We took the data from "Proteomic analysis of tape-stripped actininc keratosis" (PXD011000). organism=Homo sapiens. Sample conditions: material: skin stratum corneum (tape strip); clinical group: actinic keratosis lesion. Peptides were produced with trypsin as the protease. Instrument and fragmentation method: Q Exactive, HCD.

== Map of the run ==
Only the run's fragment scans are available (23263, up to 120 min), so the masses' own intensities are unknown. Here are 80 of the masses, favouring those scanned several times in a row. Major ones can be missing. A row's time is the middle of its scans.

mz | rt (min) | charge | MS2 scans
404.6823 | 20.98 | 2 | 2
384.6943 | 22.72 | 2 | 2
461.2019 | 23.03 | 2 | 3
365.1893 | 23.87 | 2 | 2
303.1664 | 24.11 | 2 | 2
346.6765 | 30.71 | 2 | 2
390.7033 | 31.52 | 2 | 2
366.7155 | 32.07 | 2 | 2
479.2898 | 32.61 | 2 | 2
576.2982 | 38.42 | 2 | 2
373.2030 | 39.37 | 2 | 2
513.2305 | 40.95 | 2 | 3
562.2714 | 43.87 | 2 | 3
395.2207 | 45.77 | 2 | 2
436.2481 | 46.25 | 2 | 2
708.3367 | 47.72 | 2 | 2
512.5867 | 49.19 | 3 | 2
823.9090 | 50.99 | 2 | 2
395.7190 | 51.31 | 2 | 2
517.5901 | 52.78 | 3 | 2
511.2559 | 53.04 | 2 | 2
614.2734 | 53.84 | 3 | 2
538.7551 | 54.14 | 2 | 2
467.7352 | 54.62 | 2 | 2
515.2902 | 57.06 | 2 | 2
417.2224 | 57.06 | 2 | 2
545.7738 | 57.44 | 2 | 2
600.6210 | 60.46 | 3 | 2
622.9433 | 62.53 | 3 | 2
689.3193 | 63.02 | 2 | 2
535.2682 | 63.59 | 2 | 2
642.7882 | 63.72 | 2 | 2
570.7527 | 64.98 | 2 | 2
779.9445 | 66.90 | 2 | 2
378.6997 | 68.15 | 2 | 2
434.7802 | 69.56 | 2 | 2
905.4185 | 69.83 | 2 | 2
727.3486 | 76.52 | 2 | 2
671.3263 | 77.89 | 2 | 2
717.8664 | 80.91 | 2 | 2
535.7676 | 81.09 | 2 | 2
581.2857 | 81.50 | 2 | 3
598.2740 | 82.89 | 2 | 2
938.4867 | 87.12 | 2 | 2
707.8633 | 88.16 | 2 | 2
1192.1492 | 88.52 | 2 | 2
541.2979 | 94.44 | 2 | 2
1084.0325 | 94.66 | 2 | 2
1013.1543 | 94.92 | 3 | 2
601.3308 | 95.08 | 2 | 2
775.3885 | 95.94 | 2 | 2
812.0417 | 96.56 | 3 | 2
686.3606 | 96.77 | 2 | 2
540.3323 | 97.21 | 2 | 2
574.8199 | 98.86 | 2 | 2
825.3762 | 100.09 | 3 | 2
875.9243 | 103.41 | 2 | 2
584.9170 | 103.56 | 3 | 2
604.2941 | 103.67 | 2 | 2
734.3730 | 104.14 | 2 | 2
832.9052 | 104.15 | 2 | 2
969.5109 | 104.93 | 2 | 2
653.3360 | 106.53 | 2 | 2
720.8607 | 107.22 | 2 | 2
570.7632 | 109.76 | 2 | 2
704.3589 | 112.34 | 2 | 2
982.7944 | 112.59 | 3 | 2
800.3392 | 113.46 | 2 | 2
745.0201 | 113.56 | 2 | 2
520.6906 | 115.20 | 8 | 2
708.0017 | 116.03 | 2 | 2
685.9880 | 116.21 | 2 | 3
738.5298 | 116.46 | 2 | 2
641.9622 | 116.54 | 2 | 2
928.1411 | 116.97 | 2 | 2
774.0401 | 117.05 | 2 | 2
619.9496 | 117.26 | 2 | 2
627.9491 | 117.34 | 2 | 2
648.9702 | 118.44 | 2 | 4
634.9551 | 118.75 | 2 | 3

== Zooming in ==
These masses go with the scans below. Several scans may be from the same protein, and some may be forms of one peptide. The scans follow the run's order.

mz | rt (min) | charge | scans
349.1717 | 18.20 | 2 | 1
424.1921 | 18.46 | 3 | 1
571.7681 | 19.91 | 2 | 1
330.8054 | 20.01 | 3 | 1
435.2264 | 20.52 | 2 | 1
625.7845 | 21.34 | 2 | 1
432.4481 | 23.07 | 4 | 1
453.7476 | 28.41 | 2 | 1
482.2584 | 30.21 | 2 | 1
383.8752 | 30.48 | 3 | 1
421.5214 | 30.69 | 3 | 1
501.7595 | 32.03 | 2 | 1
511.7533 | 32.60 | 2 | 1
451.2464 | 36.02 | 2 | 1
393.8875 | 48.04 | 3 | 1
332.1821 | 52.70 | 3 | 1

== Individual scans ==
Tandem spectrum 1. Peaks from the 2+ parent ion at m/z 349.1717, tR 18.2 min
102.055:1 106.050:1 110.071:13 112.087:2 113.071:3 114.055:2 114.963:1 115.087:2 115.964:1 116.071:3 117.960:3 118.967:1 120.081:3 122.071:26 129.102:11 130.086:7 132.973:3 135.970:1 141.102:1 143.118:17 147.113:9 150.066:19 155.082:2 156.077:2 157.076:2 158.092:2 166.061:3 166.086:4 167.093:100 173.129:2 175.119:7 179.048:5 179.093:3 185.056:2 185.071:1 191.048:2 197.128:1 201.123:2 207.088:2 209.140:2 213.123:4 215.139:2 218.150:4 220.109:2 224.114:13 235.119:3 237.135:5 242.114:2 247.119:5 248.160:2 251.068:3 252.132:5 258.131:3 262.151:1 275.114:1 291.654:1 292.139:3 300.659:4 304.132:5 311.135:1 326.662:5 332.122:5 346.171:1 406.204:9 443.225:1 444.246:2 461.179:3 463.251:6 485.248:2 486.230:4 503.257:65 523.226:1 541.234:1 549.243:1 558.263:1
Marked peaks:
ion	m/z
y1 +R	175.119
y2 +S	262.151
y4 +GS	406.204
y5 +P	503.257
y5++	252.132
b3 +GHP	292.139
b6 +GSS	523.226
y1-NH3	158.092
y5-H2O	485.248
y5-NH3	486.230
a2	167.093
PG internal	155.082
HP internal	235.119
PGS internal	242.114
Imm-H	110.071
Imm-R-NH3	112.087
Assignment: GHPGSSR
Conf.: very likely
Other possibilities: none close

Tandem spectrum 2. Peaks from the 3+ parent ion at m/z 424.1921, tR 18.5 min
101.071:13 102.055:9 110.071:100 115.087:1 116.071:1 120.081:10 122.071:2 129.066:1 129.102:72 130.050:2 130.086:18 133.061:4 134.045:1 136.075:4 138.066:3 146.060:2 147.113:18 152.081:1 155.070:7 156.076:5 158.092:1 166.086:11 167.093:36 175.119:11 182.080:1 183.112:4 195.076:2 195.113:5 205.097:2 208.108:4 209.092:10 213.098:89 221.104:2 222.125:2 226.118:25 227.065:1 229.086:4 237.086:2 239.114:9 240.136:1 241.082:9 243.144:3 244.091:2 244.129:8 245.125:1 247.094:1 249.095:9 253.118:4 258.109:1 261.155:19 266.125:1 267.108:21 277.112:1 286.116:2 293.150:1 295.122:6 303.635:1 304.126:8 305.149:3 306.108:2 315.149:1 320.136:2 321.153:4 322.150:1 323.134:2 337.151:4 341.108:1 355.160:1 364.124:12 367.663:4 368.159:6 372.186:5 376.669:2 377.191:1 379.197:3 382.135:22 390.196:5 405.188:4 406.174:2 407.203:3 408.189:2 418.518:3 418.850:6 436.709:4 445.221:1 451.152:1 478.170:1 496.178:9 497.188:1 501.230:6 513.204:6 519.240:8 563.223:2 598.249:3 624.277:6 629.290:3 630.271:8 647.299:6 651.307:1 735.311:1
Marked peaks:
ion	m/z
y1 +K	147.113
y2 +N	261.155
y3 +E	390.196
y4 +E	519.240
y5 +Q	647.299
y7++ +NK	445.221
b2 +HE	267.108
b3 +D	382.135
b4 +N	496.178
b5 +K	624.277
b6++ +Q	376.669
y1-H2O	129.102
y1-NH3	130.086
y2-H2O	243.144
y2-NH3	244.129
y3-H2O	372.186
y4-H2O	501.230
y5-H2O	629.290
y5-NH3	630.271
y5-H2O++	315.149
y6-H2O++	379.197
y7-NH3++	436.709
b2-H2O	249.095
b3-H2O	364.124
b4-H2O	478.170
b5-H2O++	303.635
b5-NH3++	304.126
b6-NH3	735.311
b6-H2O++	367.663
b6-NH3++	368.159
a2	239.114
precursor-NH3+++	418.518
EN internal	244.091
QE internal	258.109
Imm-Q	101.071
Imm-E	102.055
Imm-H	110.071
Assignment: HEDNKQEENK
Conf.: near certain
Other possibilities: none close

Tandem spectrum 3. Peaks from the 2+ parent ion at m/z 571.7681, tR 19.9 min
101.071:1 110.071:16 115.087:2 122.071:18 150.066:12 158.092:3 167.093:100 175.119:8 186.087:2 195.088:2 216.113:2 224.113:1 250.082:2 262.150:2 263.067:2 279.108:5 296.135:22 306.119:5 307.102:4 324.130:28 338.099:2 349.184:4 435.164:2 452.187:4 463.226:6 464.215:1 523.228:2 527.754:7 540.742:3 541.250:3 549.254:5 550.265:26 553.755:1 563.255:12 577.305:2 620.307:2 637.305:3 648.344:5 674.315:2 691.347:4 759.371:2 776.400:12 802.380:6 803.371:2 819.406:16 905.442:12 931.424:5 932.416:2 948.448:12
Marked peaks:
ion	m/z
y1 +R	175.119
y2 +S	262.150
y3 +S	349.184
y4 +D	464.215
y5 +R	620.307
y6 +A	691.347
y7 +Q	819.406
y8 +E	948.448
b1 +[Carbamidomethyl]-H	195.088
b2 +E	324.130
b3 +Q	452.187
b4 +A	523.228
y1-NH3	158.092
y6-NH3	674.315
y7-NH3	802.380
y8-NH3	931.424
b2-H2O	306.119
b3-NH3	435.164
a1	167.093
a2	296.135
precursor-NH3++	563.255
Imm-Q	101.071
Imm-H	110.071
Assignment: [Carbamidomethyl]-HEQARDSSR
Conf.: likely
Other possibilities: H[Carbamidomethyl]EQARDSSR [long shot]
Localization is not certain.

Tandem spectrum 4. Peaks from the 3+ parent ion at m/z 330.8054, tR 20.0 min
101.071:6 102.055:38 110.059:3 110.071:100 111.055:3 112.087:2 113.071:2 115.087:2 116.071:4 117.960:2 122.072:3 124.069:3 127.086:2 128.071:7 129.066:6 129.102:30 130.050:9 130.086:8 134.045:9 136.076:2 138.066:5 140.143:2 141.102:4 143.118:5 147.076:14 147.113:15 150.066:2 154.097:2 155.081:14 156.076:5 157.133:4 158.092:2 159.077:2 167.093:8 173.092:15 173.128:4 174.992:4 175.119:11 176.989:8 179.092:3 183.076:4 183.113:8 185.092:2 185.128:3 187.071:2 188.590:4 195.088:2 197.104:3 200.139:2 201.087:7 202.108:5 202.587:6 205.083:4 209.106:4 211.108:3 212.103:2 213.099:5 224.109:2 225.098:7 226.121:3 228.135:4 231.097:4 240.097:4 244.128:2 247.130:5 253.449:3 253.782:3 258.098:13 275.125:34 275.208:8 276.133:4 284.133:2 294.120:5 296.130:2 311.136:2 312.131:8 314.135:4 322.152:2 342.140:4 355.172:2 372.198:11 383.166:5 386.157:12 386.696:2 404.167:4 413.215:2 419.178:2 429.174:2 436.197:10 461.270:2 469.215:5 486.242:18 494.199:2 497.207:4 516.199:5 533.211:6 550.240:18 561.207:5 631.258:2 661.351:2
Marked peaks:
ion	m/z
y1 +D	134.045
y2 +A	205.083
y3 +H	342.140
y4 +S	429.174
y5 +S	516.199
y6++ +A	294.120
b2 +HH	275.125
b2++	138.066
b3 +E	404.167
b3++	202.587
y2-H2O	187.071
b3-H2O	386.157
b6-H2O	631.258
a2	247.130
SSH internal	312.131
ASSH internal	383.166
Imm-E	102.055
Imm-H	110.071
Assignment: HHEASSHAD
Conf.: near certain
Other possibilities: none close

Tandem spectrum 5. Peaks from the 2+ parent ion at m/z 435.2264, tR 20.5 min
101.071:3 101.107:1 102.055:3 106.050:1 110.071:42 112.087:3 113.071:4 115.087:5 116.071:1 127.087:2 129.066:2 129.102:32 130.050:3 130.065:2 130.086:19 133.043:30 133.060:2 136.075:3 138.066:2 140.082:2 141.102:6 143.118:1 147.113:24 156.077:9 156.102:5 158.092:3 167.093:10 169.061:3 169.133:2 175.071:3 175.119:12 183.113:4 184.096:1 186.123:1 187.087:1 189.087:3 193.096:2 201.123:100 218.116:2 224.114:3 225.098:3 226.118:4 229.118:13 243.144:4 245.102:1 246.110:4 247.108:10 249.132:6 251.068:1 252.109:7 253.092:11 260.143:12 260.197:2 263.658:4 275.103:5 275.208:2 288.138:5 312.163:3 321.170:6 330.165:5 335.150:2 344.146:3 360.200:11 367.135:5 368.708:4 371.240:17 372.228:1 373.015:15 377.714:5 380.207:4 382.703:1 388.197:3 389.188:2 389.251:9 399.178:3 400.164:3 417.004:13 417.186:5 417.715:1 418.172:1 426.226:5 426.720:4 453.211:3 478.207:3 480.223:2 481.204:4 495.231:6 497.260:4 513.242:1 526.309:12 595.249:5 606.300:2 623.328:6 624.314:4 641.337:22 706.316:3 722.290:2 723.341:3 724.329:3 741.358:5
Marked peaks:
ion	m/z
y1 +K	147.113
y2 +K	275.208
y3 +N	389.251
y4 +H	526.309
y4++	263.658
y5 +D	641.337
y5++	321.170
y6++ +I	377.714
b2 +DI	229.118
b3 +D	344.146
b4 +H	481.204
b5 +N	595.249
b6 +K	723.341
y1-H2O	129.102
y1-NH3	130.086
y3-H2O	371.240
y3-NH3	372.228
y5-H2O	623.328
y5-NH3	624.314
y5-H2O++	312.163
y6-H2O++	368.708
b6-NH3	706.316
a2	201.123
a4	453.211
precursor-H2O++	426.226
HN-CO internal	224.114
DH-CO internal	225.098
NK internal	243.144
HN internal	252.109
DH internal	253.092
DHN internal	367.135
HNK internal	380.207
IDHN internal	480.223
DHNK internal	495.231
Imm-K	101.107
Imm-H	110.071
Assignment: DIDHNKK
Conf.: near certain
Other possibilities: none close

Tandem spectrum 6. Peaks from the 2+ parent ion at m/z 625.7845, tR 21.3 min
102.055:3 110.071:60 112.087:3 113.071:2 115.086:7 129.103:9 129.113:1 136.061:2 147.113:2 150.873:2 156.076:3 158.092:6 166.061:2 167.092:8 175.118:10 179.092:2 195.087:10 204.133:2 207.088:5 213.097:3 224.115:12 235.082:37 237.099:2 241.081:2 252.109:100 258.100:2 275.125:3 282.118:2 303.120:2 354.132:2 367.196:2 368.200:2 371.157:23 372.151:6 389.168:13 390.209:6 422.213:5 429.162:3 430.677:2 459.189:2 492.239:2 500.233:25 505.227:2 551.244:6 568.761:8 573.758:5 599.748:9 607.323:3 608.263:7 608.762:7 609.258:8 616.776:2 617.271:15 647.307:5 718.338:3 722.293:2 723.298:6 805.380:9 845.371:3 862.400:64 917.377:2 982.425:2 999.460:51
Marked peaks:
ion	m/z
y1 +R	175.118
y3 +QS	390.209
y5 +QE	647.307
y7 +SA	805.380
y8 +G	862.400
y9 +H	999.460
y9++	500.233
y10++ +H	568.761
b2 +NH	252.109
b3 +H	389.168
y1-NH3	158.092
y8-NH3	845.371
y9-NH3	982.425
b2-NH3	235.082
b3-H2O	371.157
b4-NH3	429.162
a2	224.115
precursor-H2O++	616.776
precursor-NH3++	617.271
HG-CO internal	167.092
HG internal	195.087
HH internal	275.125
HGS internal	282.118
Imm-E	102.055
Imm-H	110.071
Imm-R-NH3	112.087
Imm-R	129.113
Assignment: NHHGSAQEQSR
Conf.: near certain
Other possibilities: none close

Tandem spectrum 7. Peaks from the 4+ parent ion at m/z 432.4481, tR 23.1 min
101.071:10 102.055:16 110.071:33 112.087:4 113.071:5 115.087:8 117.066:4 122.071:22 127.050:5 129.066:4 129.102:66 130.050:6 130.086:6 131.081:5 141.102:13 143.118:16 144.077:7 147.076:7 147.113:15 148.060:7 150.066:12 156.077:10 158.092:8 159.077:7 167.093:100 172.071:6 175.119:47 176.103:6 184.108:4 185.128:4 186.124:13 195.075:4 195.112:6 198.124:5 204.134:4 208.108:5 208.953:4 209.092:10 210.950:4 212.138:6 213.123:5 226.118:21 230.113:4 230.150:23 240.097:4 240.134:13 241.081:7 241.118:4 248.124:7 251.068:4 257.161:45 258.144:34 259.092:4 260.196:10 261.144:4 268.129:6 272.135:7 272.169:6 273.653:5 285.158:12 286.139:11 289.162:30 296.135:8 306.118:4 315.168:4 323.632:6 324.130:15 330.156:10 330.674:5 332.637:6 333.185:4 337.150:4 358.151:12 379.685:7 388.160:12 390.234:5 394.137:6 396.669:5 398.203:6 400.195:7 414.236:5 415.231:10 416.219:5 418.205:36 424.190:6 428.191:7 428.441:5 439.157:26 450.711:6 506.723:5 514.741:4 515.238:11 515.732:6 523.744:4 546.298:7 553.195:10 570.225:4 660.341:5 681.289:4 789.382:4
Marked peaks:
ion	m/z
y1 +R	175.119
y2 +N	289.162
y3 +E	418.205
y4 +K	546.298
y4++	273.653
y5 +N	660.341
y5++	330.674
y6 +E	789.382
y8++ +QE	523.744
b2 +[Carbamidomethyl]-HE	324.130
b3 +D	439.157
b4 +N	553.195
b5 +K	681.289
y1-NH3	158.092
y2-NH3	272.135
y3-H2O	400.195
y7-H2O++	450.711
y8-H2O++	514.741
y8-NH3++	515.238
b2-H2O	306.118
b5-NH3++	332.637
b6-NH3++	396.669
a1	167.093
a2	296.135
precursor-NH3++++	428.191
Imm-Q	101.071
Imm-E	102.055
Imm-H	110.071
Imm-R-NH3	112.087
precursor-NH3++++ iso1	428.441
Assignment: [Carbamidomethyl]-HEDNKQEENKENR
Conf.: toss-up
Other possibilities: H[Carbamidomethyl]EDNKQEENKENR [long shot]; HE[Carbamidomethyl]DNKQEENKENR [long shot]
Localization is not certain.

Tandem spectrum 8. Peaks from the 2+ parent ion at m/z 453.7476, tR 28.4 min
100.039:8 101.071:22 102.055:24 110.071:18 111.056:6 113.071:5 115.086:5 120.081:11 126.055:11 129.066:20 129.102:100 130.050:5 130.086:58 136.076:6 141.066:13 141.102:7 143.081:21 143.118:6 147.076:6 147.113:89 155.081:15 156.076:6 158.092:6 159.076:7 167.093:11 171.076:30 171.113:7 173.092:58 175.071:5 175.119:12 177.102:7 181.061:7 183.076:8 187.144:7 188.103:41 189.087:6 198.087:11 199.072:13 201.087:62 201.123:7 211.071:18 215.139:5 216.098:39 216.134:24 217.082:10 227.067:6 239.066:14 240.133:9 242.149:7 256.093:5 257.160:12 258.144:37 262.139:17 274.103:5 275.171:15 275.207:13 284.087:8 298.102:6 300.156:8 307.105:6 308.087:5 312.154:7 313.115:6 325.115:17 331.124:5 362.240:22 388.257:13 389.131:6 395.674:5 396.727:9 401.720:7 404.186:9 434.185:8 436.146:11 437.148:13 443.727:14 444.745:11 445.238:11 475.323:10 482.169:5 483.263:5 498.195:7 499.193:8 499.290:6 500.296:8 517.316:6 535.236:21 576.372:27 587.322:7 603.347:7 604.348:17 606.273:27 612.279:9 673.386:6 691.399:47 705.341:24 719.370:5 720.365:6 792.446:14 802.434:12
Marked peaks:
ion	m/z
y1 +K	147.113
y2 +K	275.207
y3 +S	362.240
y4 +L	475.323
y5 +T	576.372
y6 +D	691.399
y7 +T	792.446
y7++	396.727
b2 +NT	216.098
b3 +D	331.124
y1-H2O	129.102
y1-NH3	130.086
y6-H2O	673.386
b2-H2O	198.087
b2-NH3	199.072
b3-H2O	313.115
a2	188.103
precursor-H2O++	444.745
precursor-NH3++	445.238
Assignment: NTDTLSKK
Conf.: near certain
Other possibilities: none close

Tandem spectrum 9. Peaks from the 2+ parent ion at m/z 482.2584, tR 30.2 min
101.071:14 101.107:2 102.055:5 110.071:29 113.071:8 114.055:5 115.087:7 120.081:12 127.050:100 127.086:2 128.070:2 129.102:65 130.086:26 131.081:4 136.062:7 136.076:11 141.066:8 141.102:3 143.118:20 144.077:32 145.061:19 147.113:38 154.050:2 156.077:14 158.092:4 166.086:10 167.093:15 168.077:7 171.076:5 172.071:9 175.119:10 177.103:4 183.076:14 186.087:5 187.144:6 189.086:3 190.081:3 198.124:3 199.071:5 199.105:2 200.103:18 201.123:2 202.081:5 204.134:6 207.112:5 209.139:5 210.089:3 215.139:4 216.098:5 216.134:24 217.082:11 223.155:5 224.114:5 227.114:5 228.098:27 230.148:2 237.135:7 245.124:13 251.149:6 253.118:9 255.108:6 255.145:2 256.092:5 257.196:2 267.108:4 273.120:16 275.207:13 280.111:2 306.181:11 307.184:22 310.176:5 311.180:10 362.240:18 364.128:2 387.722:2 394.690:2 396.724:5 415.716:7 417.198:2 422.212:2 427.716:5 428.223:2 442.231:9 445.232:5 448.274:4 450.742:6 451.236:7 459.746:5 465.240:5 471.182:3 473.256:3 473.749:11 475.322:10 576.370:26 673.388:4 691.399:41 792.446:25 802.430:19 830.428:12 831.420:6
Against scan 8, the neutral mass is about 57.02 Da heavier. The peaks in common include that scan's y1, y2, y3, y4, y5, y6, y7 and y7++. Shifted by that mass: scan 8's b2 to 273.120.
Marked peaks:
ion	m/z
y1 +K	147.113
y2 +K	275.207
y3 +S	362.240
y4 +L	475.322
y5 +T	576.370
y6 +D	691.399
y7 +T	792.446
y7++	396.724
b1 +[Carbamidomethyl]-N	172.071
b2 +T	273.120
y1-H2O	129.102
y1-NH3	130.086
y2-H2O	257.196
y6-H2O	673.388
y7-H2O++	387.722
b2-H2O	255.108
b2-NH3	256.092
b4-H2O	471.182
a1	144.077
a2	245.124
precursor-H2O++	473.256
precursor-NH3++	473.749
DTLS internal	417.198
Imm-K	101.107
Assignment: [Carbamidomethyl]-NTDTLSKK
Conf.: very likely
Other possibilities: none close

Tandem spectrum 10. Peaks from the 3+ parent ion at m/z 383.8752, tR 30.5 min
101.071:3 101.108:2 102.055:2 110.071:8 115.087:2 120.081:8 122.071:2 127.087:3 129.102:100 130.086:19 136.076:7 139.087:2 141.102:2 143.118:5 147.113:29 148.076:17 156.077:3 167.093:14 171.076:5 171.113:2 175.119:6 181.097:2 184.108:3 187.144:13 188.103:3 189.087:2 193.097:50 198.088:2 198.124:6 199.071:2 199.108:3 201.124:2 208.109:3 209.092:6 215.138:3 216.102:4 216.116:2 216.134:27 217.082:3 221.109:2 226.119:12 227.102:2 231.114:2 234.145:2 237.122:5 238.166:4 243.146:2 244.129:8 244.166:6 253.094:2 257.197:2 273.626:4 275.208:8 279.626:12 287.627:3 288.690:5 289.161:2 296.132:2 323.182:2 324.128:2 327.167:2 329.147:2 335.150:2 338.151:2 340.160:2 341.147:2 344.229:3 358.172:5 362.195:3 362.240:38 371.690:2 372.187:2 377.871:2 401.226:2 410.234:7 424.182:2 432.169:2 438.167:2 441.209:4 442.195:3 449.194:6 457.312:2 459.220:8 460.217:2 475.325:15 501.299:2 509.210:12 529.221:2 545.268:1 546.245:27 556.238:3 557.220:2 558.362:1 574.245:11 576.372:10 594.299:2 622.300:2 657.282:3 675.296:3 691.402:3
Relative to scan 9, the neutral mass is about 186.10 Da heavier. The peaks in common include that scan's y1, y2, y3, y4, y5 and y6. Moved by the same mass: scan 9's b1 to 358.172 (b3 here), b2 to 459.220 (b4 here).
Marked peaks:
ion	m/z
y1 +K	147.113
y2 +K	275.208
y3 +S	362.240
y4 +L	475.325
y4++	238.166
y5 +T	576.372
y5++	288.690
y6 +D	691.402
b2 +DK	244.129
b3 +N	358.172
b4 +T	459.220
b5 +D	574.245
b5++	287.627
b6 +T	675.296
b6++	338.151
y1-H2O	129.102
y1-NH3	130.086
y2-H2O	257.197
y3-H2O	344.229
y4-H2O	457.312
y5-H2O	558.362
b2-H2O	226.119
b2-NH3	227.102
b3-H2O	340.160
b3-NH3	341.147
b3-NH3++	171.076
b4-H2O	441.209
b4-NH3	442.195
b4-H2O++	221.109
b5-H2O	556.238
b5-NH3	557.220
b6-H2O	657.282
b6-H2O++	329.147
a2	216.134
precursor-H2O+++	377.871
Imm-K	101.108
Assignment: DKNTDTLSKK
Conf.: near certain
Other possibilities: none close

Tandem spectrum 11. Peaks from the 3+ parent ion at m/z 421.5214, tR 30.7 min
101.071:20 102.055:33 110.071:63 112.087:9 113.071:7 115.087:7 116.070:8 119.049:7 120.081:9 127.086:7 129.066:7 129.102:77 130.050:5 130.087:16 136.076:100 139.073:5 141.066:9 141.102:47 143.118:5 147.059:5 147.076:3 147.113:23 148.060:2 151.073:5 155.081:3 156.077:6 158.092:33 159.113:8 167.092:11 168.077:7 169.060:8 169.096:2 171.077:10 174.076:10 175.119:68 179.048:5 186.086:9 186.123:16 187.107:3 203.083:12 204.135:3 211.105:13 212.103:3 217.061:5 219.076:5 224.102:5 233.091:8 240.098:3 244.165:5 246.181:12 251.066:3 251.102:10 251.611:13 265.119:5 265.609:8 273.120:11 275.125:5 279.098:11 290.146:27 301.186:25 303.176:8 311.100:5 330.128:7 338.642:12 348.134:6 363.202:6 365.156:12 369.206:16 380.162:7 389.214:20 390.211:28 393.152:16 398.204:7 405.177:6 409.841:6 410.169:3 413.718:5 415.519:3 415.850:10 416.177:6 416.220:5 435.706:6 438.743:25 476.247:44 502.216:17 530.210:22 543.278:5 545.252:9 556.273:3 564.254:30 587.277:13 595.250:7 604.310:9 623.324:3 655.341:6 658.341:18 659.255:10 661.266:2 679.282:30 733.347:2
Marked peaks:
ion	m/z
y1 +R	175.119
y2 +D	290.146
y3 +V	389.214
y4 +S	476.247
y5 +Q	604.310
y6 +E	733.347
y7++ +H	435.706
b2 +[Gln->pyro-Glu]-QG	169.060
b4 +SH	393.152
b5 +H	530.210
b5++	265.609
b6 +E	659.255
b6++	330.128
y1-NH3	158.092
y2-NH3	273.120
y5-NH3	587.277
a2	141.066
a4	365.156
a5	502.216
precursor-H2O+++	415.519
precursor-NH3+++	415.850
Imm-Q	101.071
Imm-E	102.055
Imm-H	110.071
Imm-R-NH3	112.087
Assignment: [Gln->pyro-Glu]-QGSHHEQSVDR
Conf.: near certain
Other possibilities: none close

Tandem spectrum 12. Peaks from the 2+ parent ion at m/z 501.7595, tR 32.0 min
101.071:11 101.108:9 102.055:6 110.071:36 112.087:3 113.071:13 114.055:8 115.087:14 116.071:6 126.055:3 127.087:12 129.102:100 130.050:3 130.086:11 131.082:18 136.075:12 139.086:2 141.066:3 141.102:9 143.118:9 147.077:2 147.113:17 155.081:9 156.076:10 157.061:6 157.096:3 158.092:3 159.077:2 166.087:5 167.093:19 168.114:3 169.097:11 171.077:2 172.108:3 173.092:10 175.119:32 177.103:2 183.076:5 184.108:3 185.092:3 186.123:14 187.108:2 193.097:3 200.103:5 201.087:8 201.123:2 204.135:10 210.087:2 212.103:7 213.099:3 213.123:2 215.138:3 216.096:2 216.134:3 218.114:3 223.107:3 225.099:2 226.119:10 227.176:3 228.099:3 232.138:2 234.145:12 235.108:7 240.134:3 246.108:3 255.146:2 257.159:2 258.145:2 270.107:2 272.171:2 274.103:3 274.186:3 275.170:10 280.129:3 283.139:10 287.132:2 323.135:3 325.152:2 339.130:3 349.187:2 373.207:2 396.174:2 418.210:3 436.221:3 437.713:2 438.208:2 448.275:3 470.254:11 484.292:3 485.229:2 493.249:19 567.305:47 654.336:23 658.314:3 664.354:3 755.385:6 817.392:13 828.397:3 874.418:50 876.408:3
Marked peaks:
ion	m/z
y1 +R	175.119
y3 +TH[Carbamidomethyl]	470.254
y4 +P	567.305
y5 +S	654.336
y6 +Y	817.392
y7 +G	874.418
y7++	437.713
b2 +KG	186.123
b3 +Y	349.187
b4 +S	436.221
b7 +PTH[Carbamidomethyl]	828.397
y1-NH3	158.092
b2-H2O	168.114
b2-NH3	169.097
b4-H2O	418.210
a1	101.108
precursor-NH3++	493.249
Imm-H	110.071
Imm-R-NH3	112.087
Imm-Y	136.075
Assignment: KGYSPTH[Carbamidomethyl]R
Conf.: likely
Other possibilities: none close

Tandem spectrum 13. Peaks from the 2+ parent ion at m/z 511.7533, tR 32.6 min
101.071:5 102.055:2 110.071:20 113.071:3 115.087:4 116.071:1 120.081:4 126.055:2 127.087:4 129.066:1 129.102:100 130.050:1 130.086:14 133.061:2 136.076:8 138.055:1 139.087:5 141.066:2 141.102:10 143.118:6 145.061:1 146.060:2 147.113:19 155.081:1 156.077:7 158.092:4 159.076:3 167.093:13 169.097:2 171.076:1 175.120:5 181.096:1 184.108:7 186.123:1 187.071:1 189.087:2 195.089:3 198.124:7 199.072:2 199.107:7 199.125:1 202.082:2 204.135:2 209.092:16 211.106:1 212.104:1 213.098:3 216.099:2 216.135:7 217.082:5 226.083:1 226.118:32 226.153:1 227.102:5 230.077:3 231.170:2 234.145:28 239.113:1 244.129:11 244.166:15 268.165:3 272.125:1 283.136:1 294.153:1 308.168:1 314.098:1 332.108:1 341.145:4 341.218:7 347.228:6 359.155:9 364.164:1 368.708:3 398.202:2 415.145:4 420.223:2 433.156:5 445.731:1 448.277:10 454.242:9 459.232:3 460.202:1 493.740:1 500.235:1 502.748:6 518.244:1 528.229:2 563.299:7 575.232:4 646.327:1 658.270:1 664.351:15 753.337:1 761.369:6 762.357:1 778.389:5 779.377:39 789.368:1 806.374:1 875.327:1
Marked peaks:
ion	m/z
y1 +K	147.113
y2 +S	234.145
y3 +L	347.228
y4 +T	448.277
y5 +D	563.299
y6 +T	664.351
y7 +N[Deamidated]	779.377
y8++ +K	454.242
b2 +DK	244.129
b3 +N[Deamidated]	359.155
b4 +T	460.202
b5 +D	575.232
b7 +TL	789.368
y1-H2O	129.102
y1-NH3	130.086
y7-H2O	761.369
y7-NH3	762.357
y8-NH3++	445.731
b2-H2O	226.118
b2-NH3	227.102
b3-H2O	341.145
b6-H2O	658.270
a2	216.135
precursor-H2O++	502.748
N[Deamidated]T-CO internal	189.087
N[Deamidated]T-H2O internal	199.072
N[Deamidated]T internal	217.082
N[Deamidated]TD-H2O internal	314.098
N[Deamidated]TD internal	332.108
N[Deamidated]TDT internal	433.156
Assignment: DKN[Deamidated]TDTLSK
Conf.: near certain
Other possibilities: none close

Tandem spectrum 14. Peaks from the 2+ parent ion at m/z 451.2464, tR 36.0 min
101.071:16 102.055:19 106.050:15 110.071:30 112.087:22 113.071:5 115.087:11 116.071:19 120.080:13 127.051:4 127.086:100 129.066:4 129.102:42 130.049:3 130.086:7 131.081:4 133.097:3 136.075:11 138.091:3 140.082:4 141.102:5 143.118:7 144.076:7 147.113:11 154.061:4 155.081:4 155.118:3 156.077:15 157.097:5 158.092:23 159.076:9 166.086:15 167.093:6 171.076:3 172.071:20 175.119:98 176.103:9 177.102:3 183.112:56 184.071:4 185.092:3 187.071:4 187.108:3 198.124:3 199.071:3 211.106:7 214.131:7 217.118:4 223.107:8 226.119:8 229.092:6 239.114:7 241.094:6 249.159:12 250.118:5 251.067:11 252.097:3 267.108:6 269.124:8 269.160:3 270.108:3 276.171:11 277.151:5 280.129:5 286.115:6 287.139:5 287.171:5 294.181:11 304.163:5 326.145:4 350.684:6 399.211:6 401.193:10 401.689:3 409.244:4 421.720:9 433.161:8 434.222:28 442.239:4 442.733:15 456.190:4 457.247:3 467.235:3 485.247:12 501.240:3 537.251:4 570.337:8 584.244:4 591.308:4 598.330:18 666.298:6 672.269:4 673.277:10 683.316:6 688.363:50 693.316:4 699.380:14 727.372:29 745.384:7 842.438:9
Marked peaks:
ion	m/z
y1 +R	175.119
y2 +E	304.163
y5 +SSL	591.308
y6 +P	688.363
b1 +[Carbamidomethyl]-R	214.131
b4 +PSS	485.247
b5 +L	598.330
b6 +E	727.372
y1-NH3	158.092
y2-NH3	287.139
b4-H2O	467.235
a5	570.337
a6	699.380
precursor-H2O++	442.239
precursor-NH3++	442.733
Imm-E	102.055
Imm-R-NH3	112.087
Assignment: [Carbamidomethyl]-RPSSLER
Conf.: likely
Other possibilities: none close

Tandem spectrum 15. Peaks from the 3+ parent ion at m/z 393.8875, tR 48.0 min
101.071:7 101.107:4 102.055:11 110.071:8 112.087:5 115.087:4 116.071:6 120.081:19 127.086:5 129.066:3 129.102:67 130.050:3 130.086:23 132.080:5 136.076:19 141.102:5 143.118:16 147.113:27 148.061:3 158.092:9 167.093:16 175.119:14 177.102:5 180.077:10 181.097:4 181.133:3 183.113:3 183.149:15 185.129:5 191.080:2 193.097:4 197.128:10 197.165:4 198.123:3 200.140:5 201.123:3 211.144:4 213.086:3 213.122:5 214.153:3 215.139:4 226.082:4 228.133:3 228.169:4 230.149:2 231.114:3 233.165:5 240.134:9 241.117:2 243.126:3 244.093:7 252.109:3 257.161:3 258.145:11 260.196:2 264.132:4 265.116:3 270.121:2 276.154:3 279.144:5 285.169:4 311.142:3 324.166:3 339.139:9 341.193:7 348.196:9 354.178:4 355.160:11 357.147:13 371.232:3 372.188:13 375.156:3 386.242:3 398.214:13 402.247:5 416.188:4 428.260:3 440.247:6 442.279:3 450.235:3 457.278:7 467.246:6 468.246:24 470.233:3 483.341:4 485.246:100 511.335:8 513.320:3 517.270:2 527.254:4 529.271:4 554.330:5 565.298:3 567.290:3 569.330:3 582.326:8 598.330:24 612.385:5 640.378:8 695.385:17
Marked peaks:
ion	m/z
y1 +K	147.113
y2 +H[Carbamidomethyl]	341.193
y3 +G	398.214
y4 +S	485.246
y4++	243.126
y5 +I	598.330
y6 +P	695.385
y6++	348.196
b2 +KE	258.145
b3 +N	372.188
b5 +LP	582.326
b9++	517.270
y1-H2O	129.102
y1-NH3	130.086
y2-NH3	324.166
b2-H2O	240.134
b2-NH3	241.117
b3-H2O	354.178
b3-NH3	355.160
b4-NH3	468.246
b5-NH3	565.298
a1	101.107
a2	230.149
a5	554.330
IS-H2O internal	183.113
LP-CO internal	183.149
NL-CO internal	200.140
IS internal	201.123
LP internal	211.144
EN-H2O internal	226.082
NL internal	228.133
EN internal	244.093
GH[Carbamidomethyl] internal	252.109
SGH[Carbamidomethyl] internal	339.139
Imm-E	102.055
Imm-H	110.071
Assignment: KENLPISGH[Carbamidomethyl]K
Conf.: very likely
Other possibilities: none close

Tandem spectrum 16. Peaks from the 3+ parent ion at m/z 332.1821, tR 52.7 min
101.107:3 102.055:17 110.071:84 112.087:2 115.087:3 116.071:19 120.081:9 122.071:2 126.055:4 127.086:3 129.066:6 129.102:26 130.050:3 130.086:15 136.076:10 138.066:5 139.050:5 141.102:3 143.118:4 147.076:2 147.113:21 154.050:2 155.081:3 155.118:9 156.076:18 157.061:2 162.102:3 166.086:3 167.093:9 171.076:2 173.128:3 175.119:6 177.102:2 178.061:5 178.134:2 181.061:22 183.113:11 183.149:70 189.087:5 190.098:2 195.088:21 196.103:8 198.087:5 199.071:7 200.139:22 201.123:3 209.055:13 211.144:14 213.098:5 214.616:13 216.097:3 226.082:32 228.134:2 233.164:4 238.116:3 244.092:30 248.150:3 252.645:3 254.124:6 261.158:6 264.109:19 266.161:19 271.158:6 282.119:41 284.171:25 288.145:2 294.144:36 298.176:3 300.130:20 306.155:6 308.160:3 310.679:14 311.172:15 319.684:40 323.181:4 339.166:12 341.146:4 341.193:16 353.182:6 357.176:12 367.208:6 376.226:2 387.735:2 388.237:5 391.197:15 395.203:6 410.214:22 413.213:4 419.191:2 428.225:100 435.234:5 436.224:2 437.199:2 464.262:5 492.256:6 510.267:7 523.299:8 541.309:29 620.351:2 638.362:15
Marked peaks:
ion	m/z
y1 +K	147.113
y2 +H	284.171
y3 +G	341.193
y4 +S	428.225
y4++	214.616
y5 +I	541.309
y5++	271.158
y6 +P	638.362
y6++	319.684
y7++ +L	376.226
b2 +EN	244.092
b3 +L	357.176
y1-H2O	129.102
y1-NH3	130.086
y2-H2O	266.161
y3-H2O	323.181
y4-H2O	410.214
y5-H2O	523.299
y6-H2O	620.351
y6-H2O++	310.679
y6-NH3++	311.172
b2-H2O	226.082
b3-H2O	339.166
b4-NH3	437.199
a1	102.055
a2	216.097
GH-CO internal	167.093
IS-CO internal	173.128
IS-H2O internal	183.113
LP-CO internal	183.149
GH internal	195.088
NL-CO internal	200.139
IS internal	201.123
LP internal	211.144
NL internal	228.134
SGH-H2O internal	264.109
SGH internal	282.119
PIS internal	298.176
ISGH internal	395.203
PISGH internal	492.256
Imm-K	101.107
Imm-H	110.071
Assignment: ENLPISGHK
Conf.: near certain
Other possibilities: none close

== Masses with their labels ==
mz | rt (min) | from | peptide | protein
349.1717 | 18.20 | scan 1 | GHPGSSR | FLG
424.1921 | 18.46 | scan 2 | HEDNKQEENK | FLG
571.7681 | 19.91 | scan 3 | [Carbamidomethyl]-HEQARDSSR (site uncertain) | FLG
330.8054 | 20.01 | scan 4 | HHEASSHAD | FLG
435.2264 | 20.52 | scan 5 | DIDHNKK | FLG
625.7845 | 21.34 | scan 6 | NHHGSAQEQSR | FLG
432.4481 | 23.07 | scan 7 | [Carbamidomethyl]-HEDNKQEENKENR (only a guess) | FLG, if the peptide is right
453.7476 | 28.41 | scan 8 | NTDTLSKK | FLG
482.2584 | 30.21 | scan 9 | [Carbamidomethyl]-NTDTLSKK | FLG
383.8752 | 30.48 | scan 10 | DKNTDTLSKK | FLG
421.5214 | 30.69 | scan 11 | [Gln->pyro-Glu]-QGSHHEQSVDR | FLG
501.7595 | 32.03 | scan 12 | KGYSPTH[Carbamidomethyl]R (uncertain) | FLG, if the peptide is right
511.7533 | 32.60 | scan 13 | DKN[Deamidated]TDTLSK | FLG
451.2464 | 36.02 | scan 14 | [Carbamidomethyl]-RPSSLER (uncertain) | FLG, if the peptide is right
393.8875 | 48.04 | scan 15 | KENLPISGH[Carbamidomethyl]K | FLG
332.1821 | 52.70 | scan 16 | ENLPISGHK | FLG

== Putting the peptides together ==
- Scans 1, 2, 3, 4, 5, 6, 8, 9, 10, 11, 13, 15 and 16: 12 peptides of Filaggrin (FLG, P20930). These scans cover residues 22-31, 62-68, 91-100, 110-119, 497-505, 518-524, 644-654, 853-863 and 913-921 of its 4061 residues. Scans 7, 12 and 14 may belong here too.